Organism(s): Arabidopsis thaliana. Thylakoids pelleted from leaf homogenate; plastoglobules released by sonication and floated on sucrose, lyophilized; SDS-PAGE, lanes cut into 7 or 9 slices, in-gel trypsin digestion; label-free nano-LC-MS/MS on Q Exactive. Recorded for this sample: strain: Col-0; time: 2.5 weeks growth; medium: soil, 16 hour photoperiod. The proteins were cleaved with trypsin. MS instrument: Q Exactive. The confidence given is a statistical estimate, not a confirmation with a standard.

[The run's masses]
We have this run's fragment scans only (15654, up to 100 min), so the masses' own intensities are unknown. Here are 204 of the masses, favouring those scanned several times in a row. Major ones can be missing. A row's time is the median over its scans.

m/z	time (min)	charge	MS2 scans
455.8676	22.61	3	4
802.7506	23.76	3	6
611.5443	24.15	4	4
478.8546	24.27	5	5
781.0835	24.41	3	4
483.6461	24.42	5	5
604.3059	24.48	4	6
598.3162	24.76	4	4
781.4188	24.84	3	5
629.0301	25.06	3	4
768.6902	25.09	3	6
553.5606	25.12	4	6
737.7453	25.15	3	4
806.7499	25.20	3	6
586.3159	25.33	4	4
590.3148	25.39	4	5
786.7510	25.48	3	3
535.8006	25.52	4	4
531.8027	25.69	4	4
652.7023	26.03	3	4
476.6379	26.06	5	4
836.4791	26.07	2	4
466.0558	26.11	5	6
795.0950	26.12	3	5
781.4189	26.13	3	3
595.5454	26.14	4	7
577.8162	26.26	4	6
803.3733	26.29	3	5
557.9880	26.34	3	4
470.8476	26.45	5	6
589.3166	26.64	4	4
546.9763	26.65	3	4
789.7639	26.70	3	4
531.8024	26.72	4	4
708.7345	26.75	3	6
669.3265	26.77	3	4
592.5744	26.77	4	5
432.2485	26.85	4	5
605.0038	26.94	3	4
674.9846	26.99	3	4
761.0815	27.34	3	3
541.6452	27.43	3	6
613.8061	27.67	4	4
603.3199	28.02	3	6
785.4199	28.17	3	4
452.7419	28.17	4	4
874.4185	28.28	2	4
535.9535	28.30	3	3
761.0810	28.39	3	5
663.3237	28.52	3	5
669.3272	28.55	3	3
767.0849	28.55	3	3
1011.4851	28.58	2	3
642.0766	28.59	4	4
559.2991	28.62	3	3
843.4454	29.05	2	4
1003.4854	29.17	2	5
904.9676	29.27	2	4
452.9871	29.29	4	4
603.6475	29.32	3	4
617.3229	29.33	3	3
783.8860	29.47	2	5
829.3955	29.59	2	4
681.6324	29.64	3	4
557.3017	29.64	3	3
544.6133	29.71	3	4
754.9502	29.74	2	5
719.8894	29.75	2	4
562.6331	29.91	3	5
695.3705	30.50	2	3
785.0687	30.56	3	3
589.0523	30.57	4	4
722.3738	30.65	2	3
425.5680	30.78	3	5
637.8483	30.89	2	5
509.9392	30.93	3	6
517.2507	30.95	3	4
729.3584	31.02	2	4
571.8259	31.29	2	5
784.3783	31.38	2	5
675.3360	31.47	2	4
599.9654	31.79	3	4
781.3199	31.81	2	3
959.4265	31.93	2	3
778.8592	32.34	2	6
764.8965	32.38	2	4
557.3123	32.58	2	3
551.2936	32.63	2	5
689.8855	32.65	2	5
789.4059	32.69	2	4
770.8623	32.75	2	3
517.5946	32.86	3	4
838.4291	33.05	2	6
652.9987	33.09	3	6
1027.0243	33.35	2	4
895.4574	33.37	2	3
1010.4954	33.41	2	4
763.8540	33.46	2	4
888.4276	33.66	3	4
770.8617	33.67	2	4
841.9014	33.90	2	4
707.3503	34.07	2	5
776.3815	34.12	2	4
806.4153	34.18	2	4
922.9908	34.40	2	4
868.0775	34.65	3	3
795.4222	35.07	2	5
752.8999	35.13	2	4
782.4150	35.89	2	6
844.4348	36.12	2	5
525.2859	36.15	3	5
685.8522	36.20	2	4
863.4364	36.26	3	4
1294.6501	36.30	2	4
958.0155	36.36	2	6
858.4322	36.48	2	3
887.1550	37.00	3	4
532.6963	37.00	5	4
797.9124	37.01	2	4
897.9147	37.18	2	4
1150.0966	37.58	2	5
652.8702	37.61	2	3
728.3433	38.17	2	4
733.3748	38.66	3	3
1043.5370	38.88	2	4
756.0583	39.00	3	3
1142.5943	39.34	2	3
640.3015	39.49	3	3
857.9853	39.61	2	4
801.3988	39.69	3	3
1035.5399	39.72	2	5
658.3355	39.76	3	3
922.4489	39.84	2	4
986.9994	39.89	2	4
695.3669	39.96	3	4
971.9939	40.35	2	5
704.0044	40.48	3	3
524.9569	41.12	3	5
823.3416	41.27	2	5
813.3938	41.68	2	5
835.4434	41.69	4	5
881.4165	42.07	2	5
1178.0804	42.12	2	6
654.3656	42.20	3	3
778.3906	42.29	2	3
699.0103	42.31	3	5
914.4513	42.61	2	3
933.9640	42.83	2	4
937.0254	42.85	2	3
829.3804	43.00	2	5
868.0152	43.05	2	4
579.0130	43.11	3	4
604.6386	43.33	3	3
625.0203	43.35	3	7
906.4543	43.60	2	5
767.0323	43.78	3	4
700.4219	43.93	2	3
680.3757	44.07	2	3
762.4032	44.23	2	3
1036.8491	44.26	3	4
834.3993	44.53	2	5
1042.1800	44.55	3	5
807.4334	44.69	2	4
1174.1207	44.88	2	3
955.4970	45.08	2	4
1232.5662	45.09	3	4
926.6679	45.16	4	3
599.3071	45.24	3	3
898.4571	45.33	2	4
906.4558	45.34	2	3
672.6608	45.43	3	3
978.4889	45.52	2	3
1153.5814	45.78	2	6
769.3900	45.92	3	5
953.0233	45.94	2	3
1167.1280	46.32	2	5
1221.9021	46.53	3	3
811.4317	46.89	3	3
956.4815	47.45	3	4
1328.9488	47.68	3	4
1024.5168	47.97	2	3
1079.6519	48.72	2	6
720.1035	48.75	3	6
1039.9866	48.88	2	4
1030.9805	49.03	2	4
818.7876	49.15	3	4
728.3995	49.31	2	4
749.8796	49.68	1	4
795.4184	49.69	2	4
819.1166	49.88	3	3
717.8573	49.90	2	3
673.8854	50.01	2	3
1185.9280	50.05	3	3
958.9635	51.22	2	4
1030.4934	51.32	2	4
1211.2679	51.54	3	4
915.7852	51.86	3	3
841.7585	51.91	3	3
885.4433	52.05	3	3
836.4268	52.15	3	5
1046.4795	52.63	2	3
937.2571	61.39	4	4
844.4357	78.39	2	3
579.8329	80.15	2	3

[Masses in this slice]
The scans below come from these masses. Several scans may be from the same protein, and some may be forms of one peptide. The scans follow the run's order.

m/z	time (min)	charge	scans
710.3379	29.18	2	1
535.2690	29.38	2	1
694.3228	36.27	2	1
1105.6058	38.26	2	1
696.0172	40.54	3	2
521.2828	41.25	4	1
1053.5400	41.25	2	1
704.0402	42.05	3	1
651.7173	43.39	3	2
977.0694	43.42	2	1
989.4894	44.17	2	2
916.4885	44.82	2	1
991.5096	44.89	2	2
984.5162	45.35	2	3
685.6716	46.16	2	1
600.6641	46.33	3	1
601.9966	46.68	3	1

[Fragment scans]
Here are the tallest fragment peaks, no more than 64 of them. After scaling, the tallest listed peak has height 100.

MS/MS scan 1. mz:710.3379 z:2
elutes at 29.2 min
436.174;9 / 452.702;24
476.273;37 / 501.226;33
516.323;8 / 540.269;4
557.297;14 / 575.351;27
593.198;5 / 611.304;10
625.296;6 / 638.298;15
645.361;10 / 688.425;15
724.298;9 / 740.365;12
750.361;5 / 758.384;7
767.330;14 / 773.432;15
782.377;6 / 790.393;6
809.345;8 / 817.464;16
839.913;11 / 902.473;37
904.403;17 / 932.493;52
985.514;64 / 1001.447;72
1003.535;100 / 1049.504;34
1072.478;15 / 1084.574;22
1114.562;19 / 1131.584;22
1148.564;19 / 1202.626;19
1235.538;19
Assigned peaks:
y9: 1001.45
y9++: 501.23
y8++: 452.70
y11: 1235.54
y8: 904.40
y6: 638.30
y10: 1072.48
y7: 767.33
b7: 782.38
Proposed peptide: AIYAPHEGGYEGR, probability 99%

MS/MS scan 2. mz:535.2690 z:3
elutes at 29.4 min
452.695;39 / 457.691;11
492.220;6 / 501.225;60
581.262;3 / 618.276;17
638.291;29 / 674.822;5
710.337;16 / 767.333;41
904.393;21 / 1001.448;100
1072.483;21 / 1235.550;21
Compared with scan 1, this peptide measures about 184.12 Da heavier. The peaks in common include scan 1's y6, y7, y8, y8++, y9, y9++, y10 and y11.
Assigned peaks:
y9: 1001.45
y9++: 501.23
y7: 767.33
y8++: 452.70
y6: 638.29
y11: 1235.55
y8: 904.39
y10: 1072.48
y11++: 618.28
y13++: 710.34
y9-H2O++: 492.22
y12++: 674.82
Proposed peptide: AIAIYAPHEGGYEGR, probability 99%

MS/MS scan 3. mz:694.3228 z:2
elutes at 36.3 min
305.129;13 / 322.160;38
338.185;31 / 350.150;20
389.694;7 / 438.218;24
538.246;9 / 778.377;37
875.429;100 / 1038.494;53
Assigned peaks:
y7: 875.43
y8: 1038.49
a2: 322.16
y6: 778.38
y2: 338.19
y7++: 438.22
b2: 350.15
y6++: 389.69
Proposed peptide: WYYPPEVDYR, probability 90%

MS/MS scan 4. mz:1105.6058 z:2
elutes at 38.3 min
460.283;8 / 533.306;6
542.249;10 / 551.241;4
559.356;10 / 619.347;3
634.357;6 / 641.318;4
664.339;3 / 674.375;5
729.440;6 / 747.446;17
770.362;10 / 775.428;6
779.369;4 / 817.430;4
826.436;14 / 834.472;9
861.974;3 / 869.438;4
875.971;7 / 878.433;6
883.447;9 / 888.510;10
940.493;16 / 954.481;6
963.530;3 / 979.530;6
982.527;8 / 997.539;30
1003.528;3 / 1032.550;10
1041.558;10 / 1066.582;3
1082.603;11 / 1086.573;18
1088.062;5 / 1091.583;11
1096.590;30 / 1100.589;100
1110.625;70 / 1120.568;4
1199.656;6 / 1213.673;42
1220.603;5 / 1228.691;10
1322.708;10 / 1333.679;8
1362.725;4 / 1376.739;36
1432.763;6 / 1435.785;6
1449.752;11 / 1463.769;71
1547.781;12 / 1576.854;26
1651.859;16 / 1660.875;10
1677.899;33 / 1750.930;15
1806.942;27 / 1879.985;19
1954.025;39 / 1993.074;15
Assigned peaks:
y10: 1100.59
y13: 1463.77
b9: 1110.63
y11: 1213.67
y17: 1954.03
y12: 1376.74
y15: 1677.90
b8: 997.54
precursor-H2O++: 1096.59
y16: 1806.94
y14: 1576.85
b16: 1879.99
b6: 747.45
b14: 1651.86
b16++: 940.49
b17: 1993.07
b15: 1750.93
b14++: 826.44
y8: 888.51
internal-PDLTD: 542.25
y5: 559.36
b11: 1322.71
b18++: 1032.55
y15-NH3: 1660.88
y18++: 1041.56
b7: 834.47
y4: 460.28
b15++: 875.97
b8-H2O: 979.53
b12: 1435.79
b5: 634.36
y7: 775.43
b6-H2O: 729.44
b4: 533.31
y6: 674.38
internal-PDLTDV: 641.32
y9: 1003.53
Proposed peptide: KKFETLSYLPDLTDVELAK, probability 99%
Probably co-isolated: LGEHNIDVLEGNEQFINAAK (2+), giving b7 779.37, b10 1120.57, y11 1220.60, y12 1333.68, y14 1547.78

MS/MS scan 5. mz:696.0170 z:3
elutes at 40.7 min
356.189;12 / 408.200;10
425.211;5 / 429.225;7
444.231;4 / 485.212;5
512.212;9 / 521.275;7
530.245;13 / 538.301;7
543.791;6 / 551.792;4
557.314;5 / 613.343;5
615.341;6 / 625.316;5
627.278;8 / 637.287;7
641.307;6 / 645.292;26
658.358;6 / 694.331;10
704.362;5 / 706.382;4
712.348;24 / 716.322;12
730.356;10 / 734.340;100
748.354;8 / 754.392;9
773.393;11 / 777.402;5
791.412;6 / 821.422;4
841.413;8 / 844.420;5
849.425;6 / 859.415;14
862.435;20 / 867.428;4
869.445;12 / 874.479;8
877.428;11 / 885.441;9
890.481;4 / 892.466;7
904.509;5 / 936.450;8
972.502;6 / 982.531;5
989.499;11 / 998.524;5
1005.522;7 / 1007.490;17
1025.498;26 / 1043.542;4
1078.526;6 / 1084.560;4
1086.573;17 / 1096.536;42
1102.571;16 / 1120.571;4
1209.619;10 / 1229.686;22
Assigned peaks:
y7: 734.34
y10: 1096.54
internal-PPSFTD: 645.29
y9: 1025.50
b6-H2O: 712.35
y8: 862.44
y9-H2O: 1007.49
b7-H2O: 859.42
b4: 530.25
y7-H2O: 716.32
b3: 356.19
b7: 877.43
y11: 1209.62
b6: 730.36
y6: 637.29
y10-H2O: 1078.53
b8-H2O: 972.50
y8-H2O: 844.42
b5-H2O: 625.32
b9-H2O: 1043.54
Proposed peptide: QVQC(+71.04)ISFIAYKPPSFTDA, probability 85%; else something else, probability 15%

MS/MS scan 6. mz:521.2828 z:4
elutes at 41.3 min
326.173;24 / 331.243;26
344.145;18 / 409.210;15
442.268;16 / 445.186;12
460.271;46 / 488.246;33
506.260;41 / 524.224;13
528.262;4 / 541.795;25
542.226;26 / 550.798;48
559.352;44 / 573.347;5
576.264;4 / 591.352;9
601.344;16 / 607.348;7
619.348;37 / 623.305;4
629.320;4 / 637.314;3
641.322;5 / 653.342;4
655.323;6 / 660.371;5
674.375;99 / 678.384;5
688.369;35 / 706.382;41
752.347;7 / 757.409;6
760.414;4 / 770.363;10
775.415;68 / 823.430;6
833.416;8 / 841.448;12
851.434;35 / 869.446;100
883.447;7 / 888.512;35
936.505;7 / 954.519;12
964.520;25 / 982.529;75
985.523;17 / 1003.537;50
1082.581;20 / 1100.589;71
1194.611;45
Against scan 4, the neutral mass is about 128.09 Da lighter. Shared peaks include that scan's y5, y6, y8, y9 and y10. Shifted by that mass: scan 4's b5 to 506.26 (b4 here), b6 to 619.35 (b5 here), b7 to 706.38 (b6 here), b8 to 869.45 (b7 here), b9 to 982.53 (b8 here).
Assigned peaks:
b7: 869.45
y6: 674.38
b8: 982.53
y10: 1100.59
y9: 1003.54
y10++: 550.80
b10: 1194.61
y5: 559.35
b4: 506.26
b6: 706.38
b5: 619.35
b6-H2O: 688.37
b7-H2O: 851.43
y8: 888.51
b8-H2O: 964.52
y10-H2O++: 541.80
internal-LPD: 326.17
y10-H2O: 1082.58
internal-DVE: 344.15
y9-H2O: 985.52
b5-H2O: 601.34
y4-H2O: 442.27
a7: 841.45
a5: 591.35
y7-H2O: 757.41
a6: 678.38
Proposed peptide: KFETLSYLPDLTDVELAK, probability 99%

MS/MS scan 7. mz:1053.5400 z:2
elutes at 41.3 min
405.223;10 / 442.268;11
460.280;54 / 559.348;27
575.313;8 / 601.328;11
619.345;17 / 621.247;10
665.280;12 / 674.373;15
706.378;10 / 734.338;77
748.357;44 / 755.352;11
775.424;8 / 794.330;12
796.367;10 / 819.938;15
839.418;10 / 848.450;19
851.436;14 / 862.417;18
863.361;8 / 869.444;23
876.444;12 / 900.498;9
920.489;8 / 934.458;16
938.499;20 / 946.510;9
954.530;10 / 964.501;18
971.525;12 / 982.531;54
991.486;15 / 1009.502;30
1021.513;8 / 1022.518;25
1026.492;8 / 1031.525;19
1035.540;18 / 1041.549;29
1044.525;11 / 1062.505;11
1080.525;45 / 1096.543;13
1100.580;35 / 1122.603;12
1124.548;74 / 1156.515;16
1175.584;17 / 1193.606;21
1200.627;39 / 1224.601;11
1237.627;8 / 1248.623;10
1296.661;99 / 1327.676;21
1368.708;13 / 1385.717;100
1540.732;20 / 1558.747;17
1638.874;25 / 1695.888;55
Relative to scan 6, this peptide measures about 23.96 Da heavier. Recurring here: that scan's b5, b6, b7, b8, y5 and y6. Moved by the same mass: scan 6's y10 to 1124.55.
Assigned peaks:
y10: 1124.55
b8: 982.53
y4: 460.28
y5: 559.35
b7: 869.44
b5: 619.35
y6: 674.37
y15++: 851.44
internal-PD(+23.96)LTDV: 665.28
precursor-H2O++: 1044.53
y4-H2O: 442.27
a8: 954.53
b6: 706.38
y11: 1237.63
y7: 775.42
Proposed peptide: KFETLSYLPDLTDVELAK plus an aluminium ion in place of three protons (+23.958 Da), site not determined, probability 90%

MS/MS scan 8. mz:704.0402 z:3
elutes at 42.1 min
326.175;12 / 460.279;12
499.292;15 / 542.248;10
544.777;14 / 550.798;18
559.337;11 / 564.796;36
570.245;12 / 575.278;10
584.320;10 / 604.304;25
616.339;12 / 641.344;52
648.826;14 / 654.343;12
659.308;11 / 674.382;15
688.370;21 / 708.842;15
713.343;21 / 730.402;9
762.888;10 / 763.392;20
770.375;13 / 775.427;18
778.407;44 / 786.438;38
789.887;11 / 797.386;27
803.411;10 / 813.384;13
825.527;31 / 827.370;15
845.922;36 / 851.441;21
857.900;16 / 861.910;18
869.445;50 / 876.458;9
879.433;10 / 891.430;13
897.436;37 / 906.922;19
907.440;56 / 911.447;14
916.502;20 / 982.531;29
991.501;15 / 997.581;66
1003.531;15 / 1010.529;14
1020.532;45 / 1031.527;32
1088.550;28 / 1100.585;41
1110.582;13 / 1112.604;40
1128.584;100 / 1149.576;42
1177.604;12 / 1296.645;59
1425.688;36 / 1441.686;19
Compared with scan 6, this peptide measures about 28.00 Da heavier. Recurring here: scan 6's b7, b8 and y6. Moved by the same mass, divided by the ion's charge: scan 6's y8 to 916.50, y9 to 1031.53, y10 to 1128.58, y10++ to 564.80.
Assigned peaks:
y10: 1128.58
b7: 869.45
y10++: 564.80
y9: 1031.53
b8: 982.53
b6-H2O: 688.37
b7-H2O: 851.44
y8: 916.50
y17++: 991.50
y6: 674.38
y10-H2O: 1110.58
internal-LPD: 326.18
b11++: 654.34
internal-PDLT(+27.99)D: 570.25
y4: 460.28
y7: 803.41
Proposed peptide: KFETLSYLPDLT(+27.99)DVELAK, probability 85%; else something else, probability 15%

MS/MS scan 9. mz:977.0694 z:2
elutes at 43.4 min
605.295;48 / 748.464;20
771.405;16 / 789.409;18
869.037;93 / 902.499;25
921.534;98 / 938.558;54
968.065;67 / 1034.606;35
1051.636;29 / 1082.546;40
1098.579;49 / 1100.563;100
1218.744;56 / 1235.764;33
Assigned peaks:
y8-NH3: 921.53
y15++: 869.04
precursor-H2O++: 968.07
y11-NH3: 1218.74
y8: 938.56
b5: 605.30
y9-NH3: 1034.61
y11: 1235.76
y9: 1051.64
b8: 902.50
y13++: 748.46
b7: 789.41
b7-H2O: 771.41
Proposed peptide: SELQFLALLPSLRPNVR, probability 90%

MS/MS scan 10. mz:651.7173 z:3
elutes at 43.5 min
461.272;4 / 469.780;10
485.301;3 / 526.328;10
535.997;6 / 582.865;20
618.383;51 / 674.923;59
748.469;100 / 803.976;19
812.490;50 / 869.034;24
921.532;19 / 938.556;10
The same neutral mass as scan 9, in a different charge state and at about the same time. Recurring here: scan 9's y8, y13++ and y15++.
Assigned peaks:
y13++: 748.47
y12++: 674.92
y11++: 618.38
y14++: 812.49
y15++: 869.03
y10++: 582.87
y14-NH3++: 803.98
y8-NH3: 921.53
y9++: 526.33
y8++: 469.78
y8: 938.56
y8-NH3++: 461.27
Proposed peptide: SELQFLALLPSLRPNVR, probability 99%

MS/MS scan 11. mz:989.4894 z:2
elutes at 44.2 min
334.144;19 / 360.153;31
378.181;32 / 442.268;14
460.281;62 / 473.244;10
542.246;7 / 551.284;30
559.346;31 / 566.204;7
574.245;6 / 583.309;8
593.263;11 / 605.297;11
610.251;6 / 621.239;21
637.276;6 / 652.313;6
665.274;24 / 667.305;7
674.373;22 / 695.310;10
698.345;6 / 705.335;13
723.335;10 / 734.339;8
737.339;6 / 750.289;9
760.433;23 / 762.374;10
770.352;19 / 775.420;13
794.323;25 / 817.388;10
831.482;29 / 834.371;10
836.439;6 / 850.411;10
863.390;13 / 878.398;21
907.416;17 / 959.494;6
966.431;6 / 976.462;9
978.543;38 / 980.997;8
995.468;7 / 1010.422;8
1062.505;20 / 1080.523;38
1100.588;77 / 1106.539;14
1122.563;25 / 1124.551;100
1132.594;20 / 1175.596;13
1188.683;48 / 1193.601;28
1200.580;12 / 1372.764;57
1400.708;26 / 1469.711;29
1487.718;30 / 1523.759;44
Assigned peaks:
y10: 1124.55
y4: 460.28
b3-H2O: 360.15
y5: 559.35
y13: 1487.72
y13-H2O: 1469.71
y12: 1400.71
internal-PD(+23.96)LTDV: 665.27
y6: 674.37
y4-H2O: 442.27
y10-H2O: 1106.54
y7: 775.42
b6-H2O: 723.34
b4-H2O: 473.24
internal-PD(+23.96)LTD: 566.20
Proposed peptide: FETLSYLPDLTDVELAK plus an aluminium ion in place of three protons (+23.958 Da), site not determined, probability 40%; else something else, probability 60%

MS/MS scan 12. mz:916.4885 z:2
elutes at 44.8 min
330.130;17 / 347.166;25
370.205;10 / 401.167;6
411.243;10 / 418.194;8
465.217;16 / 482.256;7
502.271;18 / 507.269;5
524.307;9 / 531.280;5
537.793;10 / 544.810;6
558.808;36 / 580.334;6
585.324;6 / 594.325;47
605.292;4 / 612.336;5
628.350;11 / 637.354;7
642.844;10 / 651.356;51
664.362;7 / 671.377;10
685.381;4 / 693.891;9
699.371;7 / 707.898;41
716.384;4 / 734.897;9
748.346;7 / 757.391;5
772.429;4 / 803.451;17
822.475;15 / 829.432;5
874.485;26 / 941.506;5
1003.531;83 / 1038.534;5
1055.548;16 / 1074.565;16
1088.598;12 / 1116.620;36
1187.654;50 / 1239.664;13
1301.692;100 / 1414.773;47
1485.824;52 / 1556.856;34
Assigned peaks:
b11: 1301.69
b8: 1003.53
b13: 1485.82
b11++: 651.36
b10: 1187.65
b10++: 594.33
b12: 1414.77
b12++: 707.90
b9++: 558.81
b9: 1116.62
b14: 1556.86
b7: 874.49
b8++: 502.27
b6: 803.45
y3-NH3: 330.13
b3: 465.22
y12: 1239.66
b11-NH3++: 642.84
b13-NH3++: 734.90
internal-PLAEI: 524.31
y4: 418.19
b12-NH3++: 699.37
b10-H2O++: 585.32
y4-NH3: 401.17
y5: 531.28
y8: 829.43
Proposed peptide: FVW(+31.99)KPLAEIANLAAQE, probability 85%; else something else, probability 15%

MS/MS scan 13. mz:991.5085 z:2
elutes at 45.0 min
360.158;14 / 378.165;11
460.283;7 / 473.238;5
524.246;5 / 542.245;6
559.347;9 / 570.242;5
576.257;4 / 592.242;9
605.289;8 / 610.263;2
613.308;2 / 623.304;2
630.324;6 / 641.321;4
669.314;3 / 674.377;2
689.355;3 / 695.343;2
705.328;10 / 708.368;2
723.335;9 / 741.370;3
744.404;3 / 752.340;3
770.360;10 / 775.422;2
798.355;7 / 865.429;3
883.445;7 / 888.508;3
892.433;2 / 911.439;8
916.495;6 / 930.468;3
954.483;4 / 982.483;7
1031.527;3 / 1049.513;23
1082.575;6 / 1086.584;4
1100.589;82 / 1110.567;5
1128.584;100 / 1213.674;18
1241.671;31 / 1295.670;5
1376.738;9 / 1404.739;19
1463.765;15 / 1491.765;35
Assigned peaks:
y10: 1128.58
y13: 1491.77
y11: 1241.67
y12: 1404.74
b3-H2O: 360.16
b3: 378.17
y5: 559.35
b6-H2O: 723.34
y4: 460.28
y8: 916.50
internal-PDLT(+27.99)D: 570.24
y10-H2O: 1110.57
b4-H2O: 473.24
internal-PDLT(+27.99)DV: 669.31
y9: 1031.53
y6: 674.38
Proposed peptide: FETLSYLPDLT(+27.99)DVELAK, probability 45%; else FETLS(+27.99)YLPDLTDVELAK, probability 10%; else something else, probability 45%
These differ only in where the modification sits.

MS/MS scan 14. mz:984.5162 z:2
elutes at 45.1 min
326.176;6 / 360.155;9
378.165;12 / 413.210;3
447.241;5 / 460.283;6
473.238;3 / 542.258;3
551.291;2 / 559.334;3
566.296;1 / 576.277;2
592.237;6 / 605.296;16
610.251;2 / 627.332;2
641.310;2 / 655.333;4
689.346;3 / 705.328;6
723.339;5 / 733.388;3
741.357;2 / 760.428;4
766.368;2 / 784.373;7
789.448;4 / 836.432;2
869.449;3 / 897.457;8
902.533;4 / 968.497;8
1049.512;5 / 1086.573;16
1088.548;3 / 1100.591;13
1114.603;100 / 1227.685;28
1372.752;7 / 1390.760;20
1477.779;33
Assigned peaks: -
Proposed peptide: no peptide assigned

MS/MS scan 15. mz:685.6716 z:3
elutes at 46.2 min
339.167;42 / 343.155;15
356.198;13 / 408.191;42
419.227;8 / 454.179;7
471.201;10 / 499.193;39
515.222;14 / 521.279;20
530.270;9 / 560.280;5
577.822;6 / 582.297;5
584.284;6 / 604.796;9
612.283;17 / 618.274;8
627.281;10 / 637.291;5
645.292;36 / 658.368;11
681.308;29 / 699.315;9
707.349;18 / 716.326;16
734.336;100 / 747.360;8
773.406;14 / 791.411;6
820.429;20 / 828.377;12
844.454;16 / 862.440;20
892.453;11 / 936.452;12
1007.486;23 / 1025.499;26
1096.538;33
Compared with scan 5, the neutral mass is about 31.04 Da lighter. Shared peaks include that scan's y6, y7, y8, y9 and y10. Shifted by that mass: scan 5's b6 to 699.32.
Assigned peaks:
y7: 734.34
b3: 339.17
b4: 499.19
internal-PPSFTD: 645.29
y10: 1096.54
b6-H2O: 681.31
y9: 1025.50
y9-H2O: 1007.49
y8: 862.44
b5: 612.28
y7-H2O: 716.33
b7-H2O: 828.38
a4: 471.20
b6: 699.32
internal-SFIA: 419.23
a5: 584.28
y6: 637.29
Proposed peptide: (-17.03)-QVQC(+57.02)ISFIAYKPPSFTDA, probability 99%

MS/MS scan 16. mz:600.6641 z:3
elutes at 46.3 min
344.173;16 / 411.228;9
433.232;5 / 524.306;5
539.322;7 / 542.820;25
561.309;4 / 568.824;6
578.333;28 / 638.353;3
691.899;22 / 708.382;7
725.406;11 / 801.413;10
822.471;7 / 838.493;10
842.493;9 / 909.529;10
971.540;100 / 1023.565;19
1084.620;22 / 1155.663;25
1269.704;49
Compared with scan 12, the neutral mass is about 31.99 Da lighter. Shifted by that mass, divided by the ion's charge: that scan's b3 to 433.23, b7 to 842.49, b8 to 971.54, b9 to 1084.62, b9++ to 542.82.
Assigned peaks:
b8: 971.54
b11: 1269.70
b10++: 578.33
b9++: 542.82
b10: 1155.66
b12++: 691.90
b9: 1084.62
b7: 842.49
internal-PLAE: 411.23
b3: 433.23
internal-PLAEI: 524.31
b4: 561.31
Proposed peptide: FVWKPLAEIANLAAQE, probability 99%

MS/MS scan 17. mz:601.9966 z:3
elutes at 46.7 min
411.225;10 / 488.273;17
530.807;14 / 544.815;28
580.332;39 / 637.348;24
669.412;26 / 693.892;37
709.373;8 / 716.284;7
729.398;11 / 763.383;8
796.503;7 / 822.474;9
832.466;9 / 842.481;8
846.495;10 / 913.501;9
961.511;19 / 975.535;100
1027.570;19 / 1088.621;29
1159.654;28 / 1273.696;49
Assigned peaks:
b8: 975.54
b11: 1273.70
b10++: 580.33
b12++: 693.89
b9: 1088.62
b9++: 544.82
b10: 1159.65
b11++: 637.35
b8++: 488.27
b13++: 729.40
internal-PLAE: 411.23
b7: 846.50
Proposed peptide: FVW(+3.99)KPLAEIANLAAQE, probability 35%; else something else, probability 65%

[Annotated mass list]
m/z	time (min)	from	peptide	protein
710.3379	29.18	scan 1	AIYAPHEGGYEGR	ndhN
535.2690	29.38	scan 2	AIAIYAPHEGGYEGR	ndhN
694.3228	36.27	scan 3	WYYPPEVDYR	ndhN
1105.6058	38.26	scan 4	KKFETLSYLPDLTDVELAK	RBCS-1B
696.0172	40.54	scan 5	QVQC(+71.04)ISFIAYKPPSFTDA	RBCS-1B
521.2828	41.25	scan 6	KFETLSYLPDLTDVELAK	RBCS-1B
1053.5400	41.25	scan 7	KFETLSYLPDLTDVELAK with an aluminium ion in place of three protons (+23.958 Da) (unlocalised)	RBCS-1B
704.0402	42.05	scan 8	KFETLSYLPDLT(+27.99)DVELAK	RBCS-1B
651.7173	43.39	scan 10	SELQFLALLPSLRPNVR	ndhN
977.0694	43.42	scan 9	SELQFLALLPSLRPNVR	ndhN
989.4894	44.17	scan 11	FETLSYLPDLTDVELAK, carrying an aluminium ion in place of three protons (+23.958 Da) at an undetermined site (only a guess)	RBCS-1B, if the peptide is right
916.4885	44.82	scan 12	FVW(+31.99)KPLAEIANLAAQE	ndhN
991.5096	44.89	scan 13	FETLSYLPDLT(+27.99)DVELAK (only a guess)	RBCS-1B, if the peptide is right
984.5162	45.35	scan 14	no label	-
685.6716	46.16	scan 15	(-17.03)-QVQC(+57.02)ISFIAYKPPSFTDA	RBCS-1B
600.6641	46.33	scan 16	FVWKPLAEIANLAAQE	ndhN
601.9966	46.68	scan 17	FVW(+3.99)KPLAEIANLAAQE (only a guess)	ndhN, if the peptide is right

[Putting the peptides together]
- Scans 1, 2, 3, 9, 10, 12 and 16: 5 peptides of NAD(P)H-quinone oxidoreductase subunit N, chloroplastic (ndhN, Q9LVM2). These scans cover residues 74-88, 134-143, 167-183 and 194-209 of its 209 residues. Scan 17 may belong here too.
- Scans 4, 5, 6, 7, 8 and 15: 3 peptides of Ribulose bisphosphate carboxylase small subunit 1B, chloroplastic (RBCS-1B, P10796). These scans cover residues 65-83 and 164-181 of its 181 residues. Scans 11 and 13 may belong here too.